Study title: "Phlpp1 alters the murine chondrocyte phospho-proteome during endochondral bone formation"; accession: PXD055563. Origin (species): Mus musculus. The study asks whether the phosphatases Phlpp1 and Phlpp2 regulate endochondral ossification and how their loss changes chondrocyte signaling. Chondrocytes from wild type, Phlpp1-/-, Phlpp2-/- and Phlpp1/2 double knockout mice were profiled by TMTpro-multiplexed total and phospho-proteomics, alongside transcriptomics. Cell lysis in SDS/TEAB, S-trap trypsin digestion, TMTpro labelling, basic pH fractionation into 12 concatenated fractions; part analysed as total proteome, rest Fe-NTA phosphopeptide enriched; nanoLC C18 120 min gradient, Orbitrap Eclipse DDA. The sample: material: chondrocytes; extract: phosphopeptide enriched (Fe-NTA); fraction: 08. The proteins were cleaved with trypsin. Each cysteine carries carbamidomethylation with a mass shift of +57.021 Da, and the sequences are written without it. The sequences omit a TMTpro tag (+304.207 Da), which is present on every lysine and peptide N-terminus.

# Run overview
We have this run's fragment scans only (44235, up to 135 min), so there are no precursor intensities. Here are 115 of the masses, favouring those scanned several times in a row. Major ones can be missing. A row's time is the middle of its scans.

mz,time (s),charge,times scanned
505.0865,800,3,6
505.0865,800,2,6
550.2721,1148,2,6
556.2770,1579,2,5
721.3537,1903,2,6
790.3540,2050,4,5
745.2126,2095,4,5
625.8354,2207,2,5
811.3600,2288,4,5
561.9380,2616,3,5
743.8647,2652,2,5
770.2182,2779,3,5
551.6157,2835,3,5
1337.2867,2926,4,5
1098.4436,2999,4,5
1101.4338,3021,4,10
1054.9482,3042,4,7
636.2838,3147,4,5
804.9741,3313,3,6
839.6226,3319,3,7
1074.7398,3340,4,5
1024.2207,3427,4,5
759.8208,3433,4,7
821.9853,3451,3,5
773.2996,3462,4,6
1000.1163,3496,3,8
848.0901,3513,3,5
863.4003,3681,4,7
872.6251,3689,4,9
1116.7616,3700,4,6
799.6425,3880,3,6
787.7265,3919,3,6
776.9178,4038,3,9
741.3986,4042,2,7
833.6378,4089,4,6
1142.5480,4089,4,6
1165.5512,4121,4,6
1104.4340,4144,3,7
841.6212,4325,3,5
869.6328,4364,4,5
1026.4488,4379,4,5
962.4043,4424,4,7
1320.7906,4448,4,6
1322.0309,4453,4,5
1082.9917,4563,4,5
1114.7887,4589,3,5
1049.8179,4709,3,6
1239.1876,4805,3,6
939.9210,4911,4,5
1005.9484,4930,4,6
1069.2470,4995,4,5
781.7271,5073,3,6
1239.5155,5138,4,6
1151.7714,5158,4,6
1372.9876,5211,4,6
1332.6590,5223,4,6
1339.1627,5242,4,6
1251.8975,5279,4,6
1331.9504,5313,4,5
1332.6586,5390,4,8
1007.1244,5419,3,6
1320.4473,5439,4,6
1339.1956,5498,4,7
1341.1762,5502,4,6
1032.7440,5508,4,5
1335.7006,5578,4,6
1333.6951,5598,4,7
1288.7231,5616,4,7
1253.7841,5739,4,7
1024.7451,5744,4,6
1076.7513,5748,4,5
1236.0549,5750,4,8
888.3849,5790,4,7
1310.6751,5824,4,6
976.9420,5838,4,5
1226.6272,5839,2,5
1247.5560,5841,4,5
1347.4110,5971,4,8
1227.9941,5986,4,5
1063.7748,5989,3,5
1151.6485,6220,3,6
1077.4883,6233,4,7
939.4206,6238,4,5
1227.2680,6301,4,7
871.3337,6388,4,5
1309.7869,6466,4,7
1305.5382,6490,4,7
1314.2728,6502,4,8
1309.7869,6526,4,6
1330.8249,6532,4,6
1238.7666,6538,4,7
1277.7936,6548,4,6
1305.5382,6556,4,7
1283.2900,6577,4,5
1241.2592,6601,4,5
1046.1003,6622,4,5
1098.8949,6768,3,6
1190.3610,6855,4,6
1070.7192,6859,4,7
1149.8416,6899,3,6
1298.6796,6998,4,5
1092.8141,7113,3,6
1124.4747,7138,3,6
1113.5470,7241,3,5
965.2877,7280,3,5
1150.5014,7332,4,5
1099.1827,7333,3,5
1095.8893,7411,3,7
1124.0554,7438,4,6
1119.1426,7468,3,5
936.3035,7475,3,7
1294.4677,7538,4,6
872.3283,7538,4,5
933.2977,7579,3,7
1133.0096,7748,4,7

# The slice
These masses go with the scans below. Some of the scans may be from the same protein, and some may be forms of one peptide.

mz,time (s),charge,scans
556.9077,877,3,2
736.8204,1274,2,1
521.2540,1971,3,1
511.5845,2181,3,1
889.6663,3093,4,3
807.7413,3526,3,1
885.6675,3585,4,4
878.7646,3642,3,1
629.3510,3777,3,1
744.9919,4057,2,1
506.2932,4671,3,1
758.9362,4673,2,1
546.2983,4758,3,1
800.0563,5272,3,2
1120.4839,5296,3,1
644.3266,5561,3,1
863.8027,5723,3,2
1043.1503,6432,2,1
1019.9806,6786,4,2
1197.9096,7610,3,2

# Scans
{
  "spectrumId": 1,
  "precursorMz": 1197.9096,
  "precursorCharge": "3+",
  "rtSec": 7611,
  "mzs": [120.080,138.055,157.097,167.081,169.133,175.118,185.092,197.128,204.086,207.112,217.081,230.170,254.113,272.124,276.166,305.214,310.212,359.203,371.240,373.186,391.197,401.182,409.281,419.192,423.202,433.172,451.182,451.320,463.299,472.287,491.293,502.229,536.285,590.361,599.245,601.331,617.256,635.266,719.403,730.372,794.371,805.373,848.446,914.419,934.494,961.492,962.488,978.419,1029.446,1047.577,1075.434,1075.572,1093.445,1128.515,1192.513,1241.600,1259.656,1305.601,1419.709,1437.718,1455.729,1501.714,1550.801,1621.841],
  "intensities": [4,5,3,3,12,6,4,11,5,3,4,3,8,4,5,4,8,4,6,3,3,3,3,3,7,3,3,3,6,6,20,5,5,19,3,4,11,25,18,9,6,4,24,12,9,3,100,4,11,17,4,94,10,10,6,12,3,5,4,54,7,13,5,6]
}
Candidates, best first:
1) WVEENIPSSFTDVALPVLVDS[+79.9663]DEEIM[+15.9949]TR | 99%
Peak identities:
175.118	y1
276.166	y2
423.202	y3
536.285	y4
794.371	y6
491.293	b1
590.361	b2
719.403	b3
848.446	b4
962.488	b5
1075.572	b6
1259.656	b8
359.203	y3-CH4SO
472.287	y4-CH4SO
601.331	y5-CH4SO
730.372	y6-CH4SO
978.419	y8-H3PO4
1093.445	y9-H3PO4
1192.513	y10-H3PO4
1305.601	y11-H3PO4
1501.714	y13-H3PO4
463.299	a1
934.494	a5
1047.577	a6
157.097	internal PS-CO
167.081	internal PS-H2O
169.133	internal PV-CO
185.092	internal PS
197.128	internal PV
217.081	internal TD
254.113	internal PSS-H2O
272.124	internal PSS
310.212	internal LPV
409.281	internal PVLV
419.192	internal PSSF
451.182	internal SFTD
635.266	internal PSSFTD
120.080	immonium F
305.214	intact tag

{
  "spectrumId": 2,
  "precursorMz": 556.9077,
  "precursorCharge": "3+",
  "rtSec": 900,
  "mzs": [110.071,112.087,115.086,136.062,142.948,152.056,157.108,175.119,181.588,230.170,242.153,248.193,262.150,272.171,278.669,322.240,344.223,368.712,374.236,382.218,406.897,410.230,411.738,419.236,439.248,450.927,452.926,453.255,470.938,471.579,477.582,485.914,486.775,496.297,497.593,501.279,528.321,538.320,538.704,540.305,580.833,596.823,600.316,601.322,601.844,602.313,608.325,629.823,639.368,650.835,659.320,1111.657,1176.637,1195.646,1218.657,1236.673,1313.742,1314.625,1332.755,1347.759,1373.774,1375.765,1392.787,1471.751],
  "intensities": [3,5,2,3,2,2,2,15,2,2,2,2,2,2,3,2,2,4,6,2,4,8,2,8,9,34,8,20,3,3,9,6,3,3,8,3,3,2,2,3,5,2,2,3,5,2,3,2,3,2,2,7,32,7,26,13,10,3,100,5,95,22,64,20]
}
Candidates, best first: none found

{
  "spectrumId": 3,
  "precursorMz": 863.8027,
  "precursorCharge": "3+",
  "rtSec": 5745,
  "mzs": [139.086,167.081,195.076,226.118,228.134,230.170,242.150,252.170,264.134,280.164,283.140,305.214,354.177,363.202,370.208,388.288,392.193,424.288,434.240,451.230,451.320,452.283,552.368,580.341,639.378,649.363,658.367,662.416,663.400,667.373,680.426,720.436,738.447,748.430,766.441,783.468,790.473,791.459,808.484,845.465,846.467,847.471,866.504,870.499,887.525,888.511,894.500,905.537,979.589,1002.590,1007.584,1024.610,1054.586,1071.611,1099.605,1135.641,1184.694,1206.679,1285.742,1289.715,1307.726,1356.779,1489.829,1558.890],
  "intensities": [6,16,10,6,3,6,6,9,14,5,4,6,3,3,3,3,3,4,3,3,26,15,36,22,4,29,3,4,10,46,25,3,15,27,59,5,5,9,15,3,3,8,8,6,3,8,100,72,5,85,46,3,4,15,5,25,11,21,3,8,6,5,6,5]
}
Candidates, best first:
1) FQSVQIQATLS[+79.9663]PPQQTK | 99%
Peak identities:
451.320	y1
552.368	y2
680.426	y3
808.484	y4
905.537	y5
1002.590	y6
452.283	b1
580.341	b2
667.373	b3
766.441	b4
894.500	b5
1007.584	b6
1135.641	b7
1206.679	b8
1307.726	b9
662.416	y3-H2O
663.400	y3-NH3
790.473	y4-H2O
791.459	y4-NH3
887.525	y5-H2O
888.511	y5-NH3
1071.611	y7-H3PO4
1184.694	y8-H3PO4
1285.742	y9-H3PO4
1356.779	y10-H3PO4
649.363	b3-H2O
748.430	b4-H2O
1289.715	b9-H2O
1489.829	b11-H3PO4
424.288	a1
639.378	a3
738.447	a4
866.504	a5
979.589	a6
226.118	internal PQ
228.134	internal VQ
242.150	internal QI
354.177	internal PQQ
370.208	internal QIQ
451.230	internal PPQQ
305.214	intact tag

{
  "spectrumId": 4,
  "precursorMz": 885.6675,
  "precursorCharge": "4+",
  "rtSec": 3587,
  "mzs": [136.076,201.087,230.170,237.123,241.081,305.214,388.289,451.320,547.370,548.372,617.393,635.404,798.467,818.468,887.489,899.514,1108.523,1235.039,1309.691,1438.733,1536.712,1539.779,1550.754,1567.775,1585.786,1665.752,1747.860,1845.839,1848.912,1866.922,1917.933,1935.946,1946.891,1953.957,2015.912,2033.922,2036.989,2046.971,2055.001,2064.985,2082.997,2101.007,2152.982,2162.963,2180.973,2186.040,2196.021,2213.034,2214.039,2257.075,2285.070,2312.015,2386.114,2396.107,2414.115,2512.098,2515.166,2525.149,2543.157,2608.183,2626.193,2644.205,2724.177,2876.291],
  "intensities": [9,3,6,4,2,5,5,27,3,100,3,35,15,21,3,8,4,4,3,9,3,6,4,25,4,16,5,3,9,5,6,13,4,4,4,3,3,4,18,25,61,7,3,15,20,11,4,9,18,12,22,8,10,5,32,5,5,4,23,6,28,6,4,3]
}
Candidates, best first:
1) IERDS[+79.9663]REHEEPTTSEMAEETYSPK | 99%
Peak identities:
451.320	y1
548.372	y2
635.404	y3
798.467	y4
899.514	y5
818.468	b4
1536.712	b9
1665.752	b10
2180.973	b15
2312.015	b16
2512.098	b18
617.393	y3-H2O
887.489	b5-H3PO4
1309.691	b8-H3PO4
1438.733	b9-H3PO4
1567.775	b10-H3PO4
1845.839	b12-H2O
1866.922	b13-H3PO4
1946.891	b13-H2O
1953.957	b14-H3PO4
2033.922	b14-H2O
2082.997	b15-H3PO4
2162.963	b15-H2O
2214.039	b16-H3PO4
2285.070	b17-H3PO4
2414.115	b18-H3PO4
2543.157	b19-H3PO4
2644.205	b20-H3PO4
2724.177	b20-H2O
2152.982	a15
201.087	internal AE
136.076	immonium Y
305.214	intact tag

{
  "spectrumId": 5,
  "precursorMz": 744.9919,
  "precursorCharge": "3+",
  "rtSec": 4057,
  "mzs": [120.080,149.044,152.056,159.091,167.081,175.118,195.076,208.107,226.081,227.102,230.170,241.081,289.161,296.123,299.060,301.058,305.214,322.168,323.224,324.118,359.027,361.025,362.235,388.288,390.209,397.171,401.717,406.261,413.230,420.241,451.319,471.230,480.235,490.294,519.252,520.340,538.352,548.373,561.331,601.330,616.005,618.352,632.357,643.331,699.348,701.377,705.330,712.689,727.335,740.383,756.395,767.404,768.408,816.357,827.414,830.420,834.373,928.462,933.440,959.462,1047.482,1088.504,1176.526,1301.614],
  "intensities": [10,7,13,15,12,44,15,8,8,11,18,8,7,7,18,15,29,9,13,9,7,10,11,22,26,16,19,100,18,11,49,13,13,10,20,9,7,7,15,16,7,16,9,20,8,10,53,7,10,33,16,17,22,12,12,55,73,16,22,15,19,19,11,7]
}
Candidates, best first:
1) TPES[+79.9663]EEENVEWETNR | 99%
Peak identities:
175.118	y1
289.161	y2
390.209	y3
519.252	y4
705.330	y5
834.373	y6
933.440	y7
1047.482	y8
1176.526	y9
406.261	b1
632.357	b3
816.357	y6-H2O
701.377	b4-H3PO4
830.420	b5-H3PO4
959.462	b6-H3PO4
1088.504	b7-H3PO4
1301.614	b9-H3PO4
227.102	internal PE
159.091	immonium W
305.214	intact tag

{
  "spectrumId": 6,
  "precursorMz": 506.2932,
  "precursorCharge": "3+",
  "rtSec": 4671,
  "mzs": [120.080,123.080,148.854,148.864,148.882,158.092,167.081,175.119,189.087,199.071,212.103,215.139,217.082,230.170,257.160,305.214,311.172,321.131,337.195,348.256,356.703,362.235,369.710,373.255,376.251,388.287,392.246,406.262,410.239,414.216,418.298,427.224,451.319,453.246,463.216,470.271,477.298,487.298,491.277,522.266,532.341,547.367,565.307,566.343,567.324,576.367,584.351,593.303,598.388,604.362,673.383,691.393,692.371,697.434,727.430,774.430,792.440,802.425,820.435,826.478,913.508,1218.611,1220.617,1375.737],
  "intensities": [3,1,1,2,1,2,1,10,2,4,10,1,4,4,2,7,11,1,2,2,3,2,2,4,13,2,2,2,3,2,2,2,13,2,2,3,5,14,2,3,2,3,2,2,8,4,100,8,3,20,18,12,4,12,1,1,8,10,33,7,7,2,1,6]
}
Candidates, best first:
1) AEVSELPNVVR | 99%
Peak identities:
175.119	y1
373.255	y3
487.298	y4
584.351	y5
697.434	y6
826.478	y7
913.508	y8
376.251	b1
604.362	b3
691.393	b4
820.435	b5
158.092	y1-NH3
257.160	y2-NH3
470.271	y4-NH3
567.324	y5-NH3
673.383	b4-H2O
802.425	b5-H2O
348.256	a1
477.298	a2
576.367	a3
792.440	a5
189.087	internal SE-CO
199.071	internal SE-H2O
212.103	internal PN
217.082	internal SE
311.172	internal PNV
410.239	internal PNVV
305.214	intact tag

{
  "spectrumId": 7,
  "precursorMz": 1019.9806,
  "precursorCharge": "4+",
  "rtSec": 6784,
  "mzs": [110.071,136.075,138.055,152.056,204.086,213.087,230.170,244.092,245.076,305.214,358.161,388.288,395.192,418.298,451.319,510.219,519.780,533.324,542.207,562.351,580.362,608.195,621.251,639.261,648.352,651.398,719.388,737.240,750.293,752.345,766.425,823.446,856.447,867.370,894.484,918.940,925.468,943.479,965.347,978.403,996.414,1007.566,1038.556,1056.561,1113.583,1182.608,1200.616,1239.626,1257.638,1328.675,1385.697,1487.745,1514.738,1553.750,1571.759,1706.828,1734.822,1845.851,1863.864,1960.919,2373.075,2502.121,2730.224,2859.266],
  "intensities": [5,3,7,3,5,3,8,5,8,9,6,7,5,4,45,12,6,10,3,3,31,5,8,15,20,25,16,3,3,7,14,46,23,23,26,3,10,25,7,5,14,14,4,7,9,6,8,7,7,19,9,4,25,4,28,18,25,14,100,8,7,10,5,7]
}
Candidates, best first:
1) LDDAHSLGSGAGEGYEPIS[+79.9663]DDELDEILAGDAEK | 99%
Peak identities:
451.319	y1
580.362	y2
651.398	y3
766.425	y4
823.446	y5
894.484	y6
1007.566	y7
418.298	b1
533.324	b2
648.352	b3
719.388	b4
856.447	b5
943.479	b6
1056.561	b7
1113.583	b8
1200.616	b9
1257.638	b10
1328.675	b11
1385.697	b12
1514.738	b13
1571.759	b14
1734.822	b15
1863.864	b16
1960.919	b17
562.351	y2-H2O
925.468	b6-H2O
1038.556	b7-H2O
519.780	b7-H2O++
1182.608	b9-H2O
1239.626	b10-H2O
1553.750	b14-H2O
1845.851	b16-H2O
2373.075	b21-H3PO4
2502.121	b22-H3PO4
2730.224	b24-H3PO4
2859.266	b25-H3PO4
1706.828	a15
244.092	internal GEG
245.076	internal DE
358.161	internal DEL
608.195	internal PIS[+79.9663]DD
737.240	internal PIS[+79.9663]DDE
110.071	immonium H
136.075	immonium Y
305.214	intact tag

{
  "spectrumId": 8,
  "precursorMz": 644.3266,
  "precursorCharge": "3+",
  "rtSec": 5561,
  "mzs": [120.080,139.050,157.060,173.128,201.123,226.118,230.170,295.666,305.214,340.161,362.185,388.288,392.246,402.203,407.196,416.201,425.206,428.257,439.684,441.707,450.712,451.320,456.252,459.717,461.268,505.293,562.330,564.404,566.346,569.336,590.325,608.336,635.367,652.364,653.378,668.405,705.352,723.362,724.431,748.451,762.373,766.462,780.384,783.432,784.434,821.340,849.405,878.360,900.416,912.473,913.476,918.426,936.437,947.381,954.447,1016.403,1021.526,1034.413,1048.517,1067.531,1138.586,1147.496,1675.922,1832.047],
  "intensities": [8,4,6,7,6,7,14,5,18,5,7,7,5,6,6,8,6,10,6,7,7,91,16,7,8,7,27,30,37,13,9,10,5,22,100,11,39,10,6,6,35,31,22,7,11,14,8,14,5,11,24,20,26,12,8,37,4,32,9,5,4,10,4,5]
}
Candidates, best first:
1) SS[+79.9663]FDGSSLLSDK | 98%
Peak identities:
451.320	y1
566.346	y2
653.378	y3
766.462	y4
392.246	b1
821.340	b4
878.360	b5
635.367	y3-H2O
748.451	y4-H2O
461.268	b2-H3PO4
608.336	b3-H3PO4
723.362	b4-H3PO4
780.384	b5-H3PO4
947.381	b6-H2O
954.447	b7-H3PO4
1034.413	b7-H2O
1067.531	b8-H3PO4
1147.496	b8-H2O
173.128	internal SL-CO
201.123	internal SL
120.080	immonium F
305.214	intact tag

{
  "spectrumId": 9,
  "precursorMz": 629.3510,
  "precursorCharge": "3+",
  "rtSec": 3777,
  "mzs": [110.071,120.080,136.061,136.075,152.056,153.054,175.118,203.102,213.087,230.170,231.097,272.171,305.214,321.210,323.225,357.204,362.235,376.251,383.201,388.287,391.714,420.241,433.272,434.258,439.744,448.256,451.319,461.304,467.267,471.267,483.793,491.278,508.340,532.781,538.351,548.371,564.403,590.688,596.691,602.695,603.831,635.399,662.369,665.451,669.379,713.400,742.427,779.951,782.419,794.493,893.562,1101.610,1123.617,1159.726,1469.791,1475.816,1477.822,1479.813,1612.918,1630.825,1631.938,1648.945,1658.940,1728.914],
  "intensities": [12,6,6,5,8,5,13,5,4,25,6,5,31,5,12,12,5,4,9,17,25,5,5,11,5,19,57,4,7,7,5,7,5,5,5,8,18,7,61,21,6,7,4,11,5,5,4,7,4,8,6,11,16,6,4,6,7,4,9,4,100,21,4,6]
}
Candidates, best first:
1) HRDS[+79.9663]IVETLK | 99%
Peak identities:
451.319	y1
564.403	y2
665.451	y3
794.493	y4
893.562	y5
713.400	b3
357.204	b3++
782.419	b4-H3PO4
391.714	b4-H3PO4++
448.256	b5-H3PO4++
1123.617	b7-H3PO4
669.379	b9-H3PO4++
596.691	precursor-H3PO4+++
110.071	immonium H
305.214	intact tag

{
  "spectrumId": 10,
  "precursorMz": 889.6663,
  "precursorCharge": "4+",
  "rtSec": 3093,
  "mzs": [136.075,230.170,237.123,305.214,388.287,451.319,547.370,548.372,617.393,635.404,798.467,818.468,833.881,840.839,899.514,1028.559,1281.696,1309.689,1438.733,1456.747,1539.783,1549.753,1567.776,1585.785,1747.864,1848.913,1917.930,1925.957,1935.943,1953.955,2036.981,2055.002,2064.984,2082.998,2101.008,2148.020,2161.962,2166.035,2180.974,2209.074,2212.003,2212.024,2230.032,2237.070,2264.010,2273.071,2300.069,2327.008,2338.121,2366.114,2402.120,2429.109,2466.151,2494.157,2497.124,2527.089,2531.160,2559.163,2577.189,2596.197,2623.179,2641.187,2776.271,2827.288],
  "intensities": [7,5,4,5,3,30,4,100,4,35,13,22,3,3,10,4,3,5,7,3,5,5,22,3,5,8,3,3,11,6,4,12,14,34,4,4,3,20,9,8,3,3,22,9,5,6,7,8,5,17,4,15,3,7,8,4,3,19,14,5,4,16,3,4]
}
Relative to scan 4, the neutral mass is about 16.00 Da heavier. The peaks in common include that scan's b4, b15, y1, y2, y3, y4 and y5.
Candidates, best first:
1) IERDS[+79.9663]REHEEPTTSEM[+15.9949]AEETYSPK | 90%
Peak identities:
451.319	y1
548.372	y2
635.404	y3
798.467	y4
899.514	y5
1028.559	y6
818.468	b4
2180.974	b15
617.393	y3-H2O
1309.689	b8-H3PO4
1438.733	b9-H3PO4
1567.776	b10-H3PO4
1953.955	b14-H3PO4
2082.998	b15-H3PO4
2230.032	b16-H3PO4
2264.010	b16-CH4SO
2559.163	b19-H3PO4
136.075	immonium Y
305.214	intact tag

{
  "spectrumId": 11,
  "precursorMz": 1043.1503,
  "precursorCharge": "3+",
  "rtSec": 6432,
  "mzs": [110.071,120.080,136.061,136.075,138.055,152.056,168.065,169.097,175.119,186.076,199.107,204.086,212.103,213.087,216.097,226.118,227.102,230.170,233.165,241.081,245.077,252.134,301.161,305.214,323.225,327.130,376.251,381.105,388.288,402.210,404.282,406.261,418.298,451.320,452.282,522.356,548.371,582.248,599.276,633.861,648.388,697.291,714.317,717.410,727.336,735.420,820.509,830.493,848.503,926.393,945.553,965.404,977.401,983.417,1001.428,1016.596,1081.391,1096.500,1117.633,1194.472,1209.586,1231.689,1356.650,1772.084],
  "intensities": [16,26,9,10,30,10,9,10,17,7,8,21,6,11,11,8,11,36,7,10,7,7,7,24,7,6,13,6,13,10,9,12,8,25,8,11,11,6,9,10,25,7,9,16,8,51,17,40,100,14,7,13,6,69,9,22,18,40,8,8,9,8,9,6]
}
Candidates, best first:
1) TLESLPATNSQQFILGPDQDS[+79.9663]TGS[+79.9663]R picked at isotope +1 | 85%
2) TLESLPATNSQQFILGPDQDS[+79.9663]T[+79.9663]GSR picked at isotope +1 | 10%
The peaks do not settle the modification site.
Peak identities for the leading candidate:
175.119	y1
406.261	b1
648.388	b3
735.420	b4
848.503	b5
945.553	b6
1016.596	b7
1117.633	b8
1231.689	b9
301.161	y3-H3PO4
402.210	y4-H3PO4
1081.391	y10-H3PO4
1194.472	y11-H3PO4
717.410	b4-H2O
830.493	b5-H2O
820.509	a5
599.276	internal PATNSQ
120.080	immonium F
305.214	intact tag

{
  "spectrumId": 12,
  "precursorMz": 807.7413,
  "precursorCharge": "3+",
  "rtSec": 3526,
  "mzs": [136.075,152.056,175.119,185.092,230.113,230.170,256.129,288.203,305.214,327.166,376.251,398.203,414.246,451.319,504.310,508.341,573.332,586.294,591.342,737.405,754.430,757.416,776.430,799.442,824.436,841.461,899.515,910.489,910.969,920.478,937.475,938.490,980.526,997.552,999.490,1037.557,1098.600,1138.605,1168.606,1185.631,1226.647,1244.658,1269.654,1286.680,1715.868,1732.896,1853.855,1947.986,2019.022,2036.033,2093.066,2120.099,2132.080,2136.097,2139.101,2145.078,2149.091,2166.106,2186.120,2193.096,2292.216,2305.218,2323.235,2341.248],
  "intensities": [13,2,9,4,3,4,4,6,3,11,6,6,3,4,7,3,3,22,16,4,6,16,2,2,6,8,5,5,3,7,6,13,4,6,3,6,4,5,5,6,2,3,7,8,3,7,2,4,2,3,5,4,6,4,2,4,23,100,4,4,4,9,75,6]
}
Candidates, best first:
1) AQSPSYVTSTGVSPSRGS[+79.9663]LR | 70%
2) AQSPSYVTSTGVSPS[+79.9663]RGSLR | 15%
3) AQSPSYVTSTGVS[+79.9663]PSRGSLR | 10%
The peaks do not settle the modification site.
Peak identities for the leading candidate:
175.119	y1
288.203	y2
376.251	b1
504.310	b2
591.342	b3
938.490	b6
1037.557	b7
1138.605	b8
414.246	y4-H3PO4
754.430	y7-H3PO4
841.461	y8-H3PO4
997.552	y10-H3PO4
1098.600	y11-H3PO4
1185.631	y12-H3PO4
1286.680	y13-H3PO4
1732.896	y17-H3PO4
1947.986	y19-H3PO4
573.332	b3-H2O
757.416	b5-H2O
920.478	b6-H2O
2036.033	b18-H3PO4
910.489	a6
136.075	immonium Y
305.214	intact tag

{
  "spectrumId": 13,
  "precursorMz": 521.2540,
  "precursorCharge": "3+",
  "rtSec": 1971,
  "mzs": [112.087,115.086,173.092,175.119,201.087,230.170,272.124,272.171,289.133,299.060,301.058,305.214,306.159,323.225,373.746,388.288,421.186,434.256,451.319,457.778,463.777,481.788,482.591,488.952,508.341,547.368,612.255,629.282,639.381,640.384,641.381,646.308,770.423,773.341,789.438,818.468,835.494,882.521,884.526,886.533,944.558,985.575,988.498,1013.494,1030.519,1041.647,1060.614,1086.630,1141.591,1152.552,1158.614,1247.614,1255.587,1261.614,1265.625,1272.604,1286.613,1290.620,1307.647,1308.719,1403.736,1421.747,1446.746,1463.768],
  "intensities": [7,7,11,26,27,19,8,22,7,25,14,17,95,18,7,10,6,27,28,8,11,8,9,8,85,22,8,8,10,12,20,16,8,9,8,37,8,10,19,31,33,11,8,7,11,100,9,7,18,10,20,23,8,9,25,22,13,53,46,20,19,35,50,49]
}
Candidates, best first:
1) ELRDS[+79.9663]RDMR | 99%
Peak identities:
175.119	y1
306.159	y2
421.186	y3
434.256	b1
818.468	b4
289.133	y2-NH3
646.308	y5-H3PO4
1030.519	y8-H3PO4
1158.614	b7-H3PO4
112.087	immonium R-NH3
305.214	intact tag

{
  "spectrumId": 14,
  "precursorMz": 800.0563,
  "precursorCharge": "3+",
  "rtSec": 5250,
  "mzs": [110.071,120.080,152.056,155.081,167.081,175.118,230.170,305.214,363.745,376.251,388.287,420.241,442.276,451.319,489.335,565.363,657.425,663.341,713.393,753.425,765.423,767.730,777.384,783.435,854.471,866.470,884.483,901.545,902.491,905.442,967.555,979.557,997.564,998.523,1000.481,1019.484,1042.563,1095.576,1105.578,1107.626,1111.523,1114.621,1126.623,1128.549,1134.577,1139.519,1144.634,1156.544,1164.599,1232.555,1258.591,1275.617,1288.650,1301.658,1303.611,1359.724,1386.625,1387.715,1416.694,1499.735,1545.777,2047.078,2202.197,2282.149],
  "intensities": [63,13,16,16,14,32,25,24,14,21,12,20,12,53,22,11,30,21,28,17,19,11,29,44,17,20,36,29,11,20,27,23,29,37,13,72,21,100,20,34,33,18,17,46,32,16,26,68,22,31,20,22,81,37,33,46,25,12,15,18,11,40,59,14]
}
Candidates, best first:
1) DGWNQNHFITPVS[+79.9663]TLER | 65%
2) DGWNQNHFITPVST[+79.9663]LER | 30%
The peaks do not settle the modification site.
Peak identities for the leading candidate:
175.118	y1
420.241	b1
663.341	b3
777.384	b4
905.442	b5
1019.484	b6
1156.544	b7
1303.611	b8
1416.694	b9
783.435	y7-H3PO4
884.483	y8-H3PO4
997.564	y9-H3PO4
1144.634	y10-H3PO4
1139.519	b7-NH3
1499.735	b10-H2O
1128.549	a7
1275.617	a8
110.071	immonium H
120.080	immonium F
305.214	intact tag

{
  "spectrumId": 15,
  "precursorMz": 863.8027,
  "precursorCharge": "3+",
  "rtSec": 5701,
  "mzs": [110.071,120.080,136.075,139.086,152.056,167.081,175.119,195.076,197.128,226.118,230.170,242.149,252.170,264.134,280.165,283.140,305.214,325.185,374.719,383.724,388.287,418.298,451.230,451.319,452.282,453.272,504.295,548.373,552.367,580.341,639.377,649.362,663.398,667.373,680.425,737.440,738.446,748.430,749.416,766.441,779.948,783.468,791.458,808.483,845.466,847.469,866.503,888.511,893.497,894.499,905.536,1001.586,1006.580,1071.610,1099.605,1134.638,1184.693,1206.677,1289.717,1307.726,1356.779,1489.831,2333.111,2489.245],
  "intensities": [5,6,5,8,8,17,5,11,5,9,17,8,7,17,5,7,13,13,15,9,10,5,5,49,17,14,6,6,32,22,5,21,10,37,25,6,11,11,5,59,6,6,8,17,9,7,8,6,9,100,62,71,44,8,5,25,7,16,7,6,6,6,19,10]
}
The same precursor as scan 3. The peaks in common include scan 3's b5, b8, b9, y1, y2, y3, y4 and y5.
Candidates, best first:
1) FQSVQIQATLS[+79.9663]PPQQTK | 99%
Peak identities:
451.319	y1
552.367	y2
680.425	y3
808.483	y4
905.536	y5
453.272	y5++
452.282	b1
580.341	b2
667.373	b3
766.441	b4
894.499	b5
1206.677	b8
1307.726	b9
663.398	y3-NH3
791.458	y4-NH3
888.511	y5-NH3
1071.610	y7-H3PO4
1184.693	y8-H3PO4
1356.779	y10-H3PO4
649.362	b3-H2O
748.430	b4-H2O
749.416	b4-NH3
1289.717	b9-H2O
1489.831	b11-H3PO4
639.377	a3
738.446	a4
866.503	a5
226.118	internal PQ
242.149	internal QI
451.230	internal PPQQ
120.080	immonium F
305.214	intact tag

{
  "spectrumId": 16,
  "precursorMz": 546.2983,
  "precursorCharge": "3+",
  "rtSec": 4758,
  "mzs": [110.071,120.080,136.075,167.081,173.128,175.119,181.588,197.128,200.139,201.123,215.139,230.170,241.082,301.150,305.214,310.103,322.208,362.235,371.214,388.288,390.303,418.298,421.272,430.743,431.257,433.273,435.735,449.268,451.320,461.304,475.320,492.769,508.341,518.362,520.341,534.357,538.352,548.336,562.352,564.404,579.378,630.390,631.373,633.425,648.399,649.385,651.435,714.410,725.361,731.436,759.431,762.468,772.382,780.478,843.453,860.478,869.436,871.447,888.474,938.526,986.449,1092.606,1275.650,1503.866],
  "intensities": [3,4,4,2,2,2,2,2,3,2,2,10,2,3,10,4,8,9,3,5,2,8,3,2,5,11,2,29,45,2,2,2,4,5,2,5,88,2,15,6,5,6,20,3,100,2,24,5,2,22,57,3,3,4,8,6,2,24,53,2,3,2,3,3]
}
Candidates, best first:
1) GSLS[+79.9663]QELSK | 99%
Peak identities:
451.320	y1
538.352	y2
651.435	y3
780.478	y4
1275.650	y8
362.235	b1
449.268	b2
562.352	b3
986.449	b6
520.341	y2-H2O
633.425	y3-H2O
762.468	y4-H2O
431.257	b2-H2O
631.373	b4-H3PO4
759.431	b5-H3PO4
888.474	b6-H3PO4
421.272	a2
534.357	a3
173.128	internal SL-CO
201.123	internal SL
305.214	intact tag

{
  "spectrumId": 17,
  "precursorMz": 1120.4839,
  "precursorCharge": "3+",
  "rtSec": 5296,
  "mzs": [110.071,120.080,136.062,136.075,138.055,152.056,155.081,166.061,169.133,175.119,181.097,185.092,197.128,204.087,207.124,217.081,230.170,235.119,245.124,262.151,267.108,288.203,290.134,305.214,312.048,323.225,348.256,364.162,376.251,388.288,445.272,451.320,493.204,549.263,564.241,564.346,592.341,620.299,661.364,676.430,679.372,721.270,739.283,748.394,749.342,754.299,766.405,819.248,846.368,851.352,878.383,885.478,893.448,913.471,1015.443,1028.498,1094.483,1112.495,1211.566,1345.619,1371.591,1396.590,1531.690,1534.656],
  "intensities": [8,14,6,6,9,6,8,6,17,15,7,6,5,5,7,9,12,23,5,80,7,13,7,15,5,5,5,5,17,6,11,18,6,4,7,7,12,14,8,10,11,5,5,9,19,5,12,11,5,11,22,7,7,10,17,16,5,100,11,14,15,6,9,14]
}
Candidates, best first:
1) AS[+79.9663]FSSFDTTDEGPVYCVPHEEATADSR | 85%
2) ASFS[+79.9663]SFDTTDEGPVYCVPHEEATADSR | 10%
The peaks do not settle the modification site.
Peak identities for the leading candidate:
175.119	y1
262.151	y2
549.263	y5
620.299	y6
749.342	y7
878.383	y8
1015.443	y9
1112.495	y10
1211.566	y11
1371.591	y12
1534.656	y13
376.251	b1
245.124	y2-NH3
1094.483	y10-H2O
445.272	b2-H3PO4
592.341	b3-H3PO4
679.372	b4-H3PO4
766.405	b5-H3PO4
846.368	b5-H2O
913.471	b6-H3PO4
1028.498	b7-H3PO4
1345.619	b10-H3PO4
1531.690	b12-H3PO4
348.256	a1
155.081	internal GP
169.133	internal PV-CO
197.128	internal PV
207.124	internal PH-CO
217.081	internal DT
235.119	internal PH
267.108	internal HE
364.162	internal PHE
493.204	internal PHEE
564.241	internal PHEEA
110.071	immonium H
120.080	immonium F
136.075	immonium Y
305.214	intact tag

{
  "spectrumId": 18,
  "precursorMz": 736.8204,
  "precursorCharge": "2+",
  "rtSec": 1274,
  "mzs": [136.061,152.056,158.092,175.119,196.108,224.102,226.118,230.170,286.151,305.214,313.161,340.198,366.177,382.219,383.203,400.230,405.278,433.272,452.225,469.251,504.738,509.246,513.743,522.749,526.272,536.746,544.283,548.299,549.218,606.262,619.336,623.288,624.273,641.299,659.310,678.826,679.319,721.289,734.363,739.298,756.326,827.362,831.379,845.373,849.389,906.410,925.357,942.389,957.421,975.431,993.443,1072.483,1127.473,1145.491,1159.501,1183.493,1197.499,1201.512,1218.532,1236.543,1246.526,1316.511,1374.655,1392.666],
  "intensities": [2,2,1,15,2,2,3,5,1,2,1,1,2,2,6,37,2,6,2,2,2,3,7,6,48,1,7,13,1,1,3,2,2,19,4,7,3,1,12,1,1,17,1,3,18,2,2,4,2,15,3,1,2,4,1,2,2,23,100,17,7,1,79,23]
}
Candidates, best first:
1) QDADDGS[+79.9663]PQR | 99%
Peak identities:
175.119	y1
400.230	y3
433.272	b1
548.299	b2
619.336	b3
734.363	b4
849.389	b5
906.410	b6
158.092	y1-NH3
286.151	y2-NH3
382.219	y3-H2O
383.203	y3-NH3
469.251	y4-H3PO4
549.218	y4-H2O
526.272	y5-H3PO4
641.299	y6-H3PO4
756.326	y7-H3PO4
827.362	y8-H3PO4
942.389	y9-H3PO4
831.379	b5-H2O
975.431	b7-H3PO4
1072.483	b8-H3PO4
405.278	a1
226.118	internal PQ
305.214	intact tag

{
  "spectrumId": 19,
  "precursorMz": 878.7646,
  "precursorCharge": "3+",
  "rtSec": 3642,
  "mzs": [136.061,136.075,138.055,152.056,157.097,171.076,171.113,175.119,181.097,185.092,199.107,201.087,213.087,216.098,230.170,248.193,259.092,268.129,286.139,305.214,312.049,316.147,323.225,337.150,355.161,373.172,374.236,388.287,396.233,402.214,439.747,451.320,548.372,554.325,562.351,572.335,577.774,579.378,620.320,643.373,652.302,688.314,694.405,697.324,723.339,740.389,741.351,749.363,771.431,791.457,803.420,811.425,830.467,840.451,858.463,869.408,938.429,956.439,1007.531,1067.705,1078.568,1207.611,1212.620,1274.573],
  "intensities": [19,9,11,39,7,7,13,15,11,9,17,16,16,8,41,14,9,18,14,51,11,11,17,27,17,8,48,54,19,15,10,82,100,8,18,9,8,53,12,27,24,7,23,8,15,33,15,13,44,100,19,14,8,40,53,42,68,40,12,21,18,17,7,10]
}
Candidates, best first:
1) S[+79.9663]PTAQSPTSSVEAESPDQK | 99%
Peak identities:
451.320	y1
579.378	y2
694.405	y3
791.457	y4
396.233	y4++
439.747	y5++
1007.531	y6
1078.568	y7
1207.611	y8
741.351	b4
869.408	b5
956.439	b6
562.351	y2-NH3
572.335	b3-H3PO4
652.302	b3-H2O
643.373	b4-H3PO4
723.339	b4-H2O
771.431	b5-H3PO4
858.463	b6-H3PO4
938.429	b6-H2O
157.097	internal SP-CO
171.113	internal PT-CO
181.097	internal PT-H2O
185.092	internal SP
199.107	internal PT
201.087	internal EA
213.087	internal PD
216.098	internal QS
268.129	internal SPT-H2O
286.139	internal SPT
373.172	internal SPTS
305.214	intact tag

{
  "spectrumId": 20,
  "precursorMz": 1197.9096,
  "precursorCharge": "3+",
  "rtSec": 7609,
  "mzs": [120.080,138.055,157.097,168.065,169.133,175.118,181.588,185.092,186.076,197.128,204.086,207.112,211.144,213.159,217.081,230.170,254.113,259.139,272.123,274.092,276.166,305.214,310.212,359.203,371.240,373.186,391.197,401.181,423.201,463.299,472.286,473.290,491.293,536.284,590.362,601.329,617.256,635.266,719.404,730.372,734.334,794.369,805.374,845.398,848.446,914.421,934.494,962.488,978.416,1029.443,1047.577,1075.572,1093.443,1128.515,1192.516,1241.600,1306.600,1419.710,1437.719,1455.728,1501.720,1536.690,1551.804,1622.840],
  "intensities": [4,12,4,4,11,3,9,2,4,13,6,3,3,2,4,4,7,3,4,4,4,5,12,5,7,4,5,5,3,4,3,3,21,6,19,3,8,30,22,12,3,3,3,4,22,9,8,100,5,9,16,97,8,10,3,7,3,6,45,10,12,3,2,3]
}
The same precursor as scan 1 and at about the same time. Recurring here: scan 1's b4, b5, b6, y1, y2, y3, y4 and y6.
Candidates, best first:
1) WVEENIPSSFTDVALPVLVDS[+79.9663]DEEIM[+15.9949]TR | 99%
Peak identities:
175.118	y1
276.166	y2
423.201	y3
536.284	y4
794.369	y6
491.293	b1
590.362	b2
719.404	b3
848.446	b4
962.488	b5
1075.572	b6
259.139	y2-NH3
359.203	y3-CH4SO
472.286	y4-CH4SO
601.329	y5-CH4SO
730.372	y6-CH4SO
845.398	y7-CH4SO
978.416	y8-H3PO4
1093.443	y9-H3PO4
1192.516	y10-H3PO4
1501.720	y13-H3PO4
1306.600	y23-H2O++
463.299	a1
934.494	a5
1047.577	a6
157.097	internal PS-CO
169.133	internal PV-CO
185.092	internal PS
197.128	internal PV
211.144	internal IP
213.159	internal VL
217.081	internal TD
254.113	internal PSS-H2O
272.123	internal PSS
310.212	internal LPV
635.266	internal PSSFTD
120.080	immonium F
305.214	intact tag

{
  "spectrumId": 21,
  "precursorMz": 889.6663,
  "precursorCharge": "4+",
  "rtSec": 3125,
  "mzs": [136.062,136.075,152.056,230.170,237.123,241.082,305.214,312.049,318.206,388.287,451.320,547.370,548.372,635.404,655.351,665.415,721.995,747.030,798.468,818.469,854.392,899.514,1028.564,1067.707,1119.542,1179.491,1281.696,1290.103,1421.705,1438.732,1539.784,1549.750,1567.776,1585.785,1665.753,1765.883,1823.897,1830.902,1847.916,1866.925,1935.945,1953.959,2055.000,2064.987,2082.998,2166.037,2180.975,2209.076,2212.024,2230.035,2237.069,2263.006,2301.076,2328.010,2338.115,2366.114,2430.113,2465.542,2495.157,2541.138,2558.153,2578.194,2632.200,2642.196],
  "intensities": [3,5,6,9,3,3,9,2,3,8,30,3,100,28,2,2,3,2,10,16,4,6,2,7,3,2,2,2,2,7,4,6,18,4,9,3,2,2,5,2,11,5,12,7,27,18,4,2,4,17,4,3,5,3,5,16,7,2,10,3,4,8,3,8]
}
Same precursor as scan 10. The peaks in common include scan 10's b4, b15, y1, y2, y3, y4, y5 and y6.
Candidates, best first:
1) IERDS[+79.9663]REHEEPTTSEM[+15.9949]AEETYSPK | 99%
Peak identities:
451.320	y1
548.372	y2
635.404	y3
318.206	y3++
798.468	y4
899.514	y5
1028.564	y6
818.469	b4
1665.753	b10
2180.975	b15
2328.010	b16
655.351	b8-H3PO4++
1438.732	b9-H3PO4
1567.776	b10-H3PO4
1765.883	b12-H3PO4
1866.925	b13-H3PO4
1953.959	b14-H3PO4
2082.998	b15-H3PO4
2230.035	b16-H3PO4
2301.076	b17-H3PO4
2430.113	b18-H3PO4
136.075	immonium Y
305.214	intact tag

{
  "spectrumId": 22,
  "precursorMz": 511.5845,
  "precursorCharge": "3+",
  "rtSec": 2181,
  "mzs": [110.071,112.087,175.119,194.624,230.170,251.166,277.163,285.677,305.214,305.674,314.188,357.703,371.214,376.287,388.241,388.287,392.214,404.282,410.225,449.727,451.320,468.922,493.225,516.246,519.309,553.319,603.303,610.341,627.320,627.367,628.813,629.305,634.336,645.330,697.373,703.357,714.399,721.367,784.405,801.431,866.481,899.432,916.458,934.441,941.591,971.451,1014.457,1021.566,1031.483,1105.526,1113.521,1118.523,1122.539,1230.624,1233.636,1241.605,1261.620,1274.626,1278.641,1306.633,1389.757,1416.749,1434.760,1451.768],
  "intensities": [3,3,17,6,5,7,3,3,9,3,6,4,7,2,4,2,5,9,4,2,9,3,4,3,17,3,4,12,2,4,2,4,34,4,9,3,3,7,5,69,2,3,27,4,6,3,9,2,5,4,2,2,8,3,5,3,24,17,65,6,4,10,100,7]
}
Candidates, best first:
1) VDDSSGS[+79.9663]IGRR | 98%
Peak identities:
175.119	y1
388.241	y3
194.624	y3++
251.166	y4++
404.282	b1
519.309	b2
634.336	b3
721.367	b4
371.214	y3-NH3
285.677	y5-H3PO4++
627.367	y6-H3PO4
714.399	y7-H3PO4
357.703	y7-H3PO4++
801.431	y8-H3PO4
916.458	y9-H3PO4
1031.483	y10-H3PO4
516.246	y10-H3PO4++
703.357	b4-H2O
934.441	b7-H3PO4
376.287	a1
112.087	immonium R-NH3
305.214	intact tag

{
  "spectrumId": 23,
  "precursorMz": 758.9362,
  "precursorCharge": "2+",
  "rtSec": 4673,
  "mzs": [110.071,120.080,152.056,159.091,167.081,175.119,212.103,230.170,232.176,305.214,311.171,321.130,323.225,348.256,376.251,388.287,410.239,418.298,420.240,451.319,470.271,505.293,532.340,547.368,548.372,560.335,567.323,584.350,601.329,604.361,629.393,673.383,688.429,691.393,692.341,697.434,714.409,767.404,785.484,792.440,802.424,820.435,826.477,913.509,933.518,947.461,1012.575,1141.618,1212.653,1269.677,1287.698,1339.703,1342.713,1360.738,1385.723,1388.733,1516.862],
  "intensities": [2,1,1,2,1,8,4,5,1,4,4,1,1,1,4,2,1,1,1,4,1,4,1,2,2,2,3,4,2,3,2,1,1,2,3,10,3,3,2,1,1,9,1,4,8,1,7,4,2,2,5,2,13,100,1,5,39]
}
Same neutral mass as scan 6, in a different charge state and at about the same time. The peaks in common include scan 6's b3, b4, b5, y1, y5, y6, y7 and y8.
Candidates, best first:
1) AEVSELPNVVR | 99%
Peak identities:
175.119	y1
584.350	y5
697.434	y6
826.477	y7
913.509	y8
1012.575	y9
1141.618	y10
376.251	b1
505.293	b2
604.361	b3
691.393	b4
820.435	b5
933.518	b6
470.271	y4-NH3
567.323	y5-NH3
673.383	b4-H2O
802.424	b5-H2O
348.256	a1
792.440	a5
1516.862	precursor
311.171	internal PNV
410.239	internal PNVV
305.214	intact tag

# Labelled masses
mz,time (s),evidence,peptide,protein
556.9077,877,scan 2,unknown,-
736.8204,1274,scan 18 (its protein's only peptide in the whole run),QDADDGS[+79.9663]PQR,Ccdc86 (rests on one peptide)
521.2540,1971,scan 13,ELRDS[+79.9663]RDMR,Zc3h13
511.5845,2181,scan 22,VDDSSGS[+79.9663]IGRR,Gars1
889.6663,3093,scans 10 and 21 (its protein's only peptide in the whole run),IERDS[+79.9663]REHEEPTTSEM[+15.9949]AEETYSPK,Igfbp5 (rests on one peptide)
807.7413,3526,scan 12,AQSPSYVTSTGVSPSRGS[+79.9663]LR (site uncertain),Pkp4
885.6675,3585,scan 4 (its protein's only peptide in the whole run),IERDS[+79.9663]REHEEPTTSEMAEETYSPK,Igfbp5 (rests on one peptide)
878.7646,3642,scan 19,S[+79.9663]PTAQSPTSSVEAESPDQK,Gramd2b
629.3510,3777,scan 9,HRDS[+79.9663]IVETLK,Dhx29
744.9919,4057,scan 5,TPES[+79.9663]EEENVEWETNR,Zc3h13
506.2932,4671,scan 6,AEVSELPNVVR,Gars1
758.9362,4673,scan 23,AEVSELPNVVR,Gars1
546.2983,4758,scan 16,GSLS[+79.9663]QELSK,Pcnx3
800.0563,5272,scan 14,DGWNQNHFITPVS[+79.9663]TLER (site uncertain),Pkp4
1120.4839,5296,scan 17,AS[+79.9663]FSSFDTTDEGPVYCVPHEEATADSR (site uncertain),Scarf2
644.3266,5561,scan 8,SS[+79.9663]FDGSSLLSDK,Gramd2b
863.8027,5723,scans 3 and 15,FQSVQIQATLS[+79.9663]PPQQTK,Dhx29
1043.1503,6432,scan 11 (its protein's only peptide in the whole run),TLESLPATNSQQFILGPDQDS[+79.9663]TGS[+79.9663]R picked at isotope +1 (site uncertain),Slc31a2 (rests on one peptide)
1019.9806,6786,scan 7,LDDAHSLGSGAGEGYEPIS[+79.9663]DDELDEILAGDAEK,Zc3h13
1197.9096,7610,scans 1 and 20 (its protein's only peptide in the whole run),WVEENIPSSFTDVALPVLVDS[+79.9663]DEEIM[+15.9949]TR,Tmem87b (rests on one peptide)

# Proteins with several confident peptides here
- Scans 3, 9 and 15: 2 peptides of ATP-dependent RNA helicase DHX29 (Dhx29, Q6PGC1). These scans cover residues 188-204 and 576-585 of its 1365 residues.
- Scans 5, 7 and 13: 3 peptides of Zinc finger CCCH domain-containing protein 13 (Zc3h13, E9Q784). These scans cover residues 134-148, 459-467 and 1508-1540 of its 1729 residues.
- Scans 6, 22 and 23: 2 peptides of Glycine--tRNA ligase (Gars1, Q9CZD3). These scans cover residues 637-647 and 687-697 of its 729 residues.
- Scans 8 and 19: 2 peptides of GRAM domain-containing protein 2B (Gramd2b, Q6PEM6). These scans cover residues 57-75 and 84-95 of its 445 residues.
- Scans 12 and 14: 2 peptides of Plakophilin-4 (Pkp4, Q68FH0). These scans cover residues 218-237 and 1003-1019 of its 1190 residues.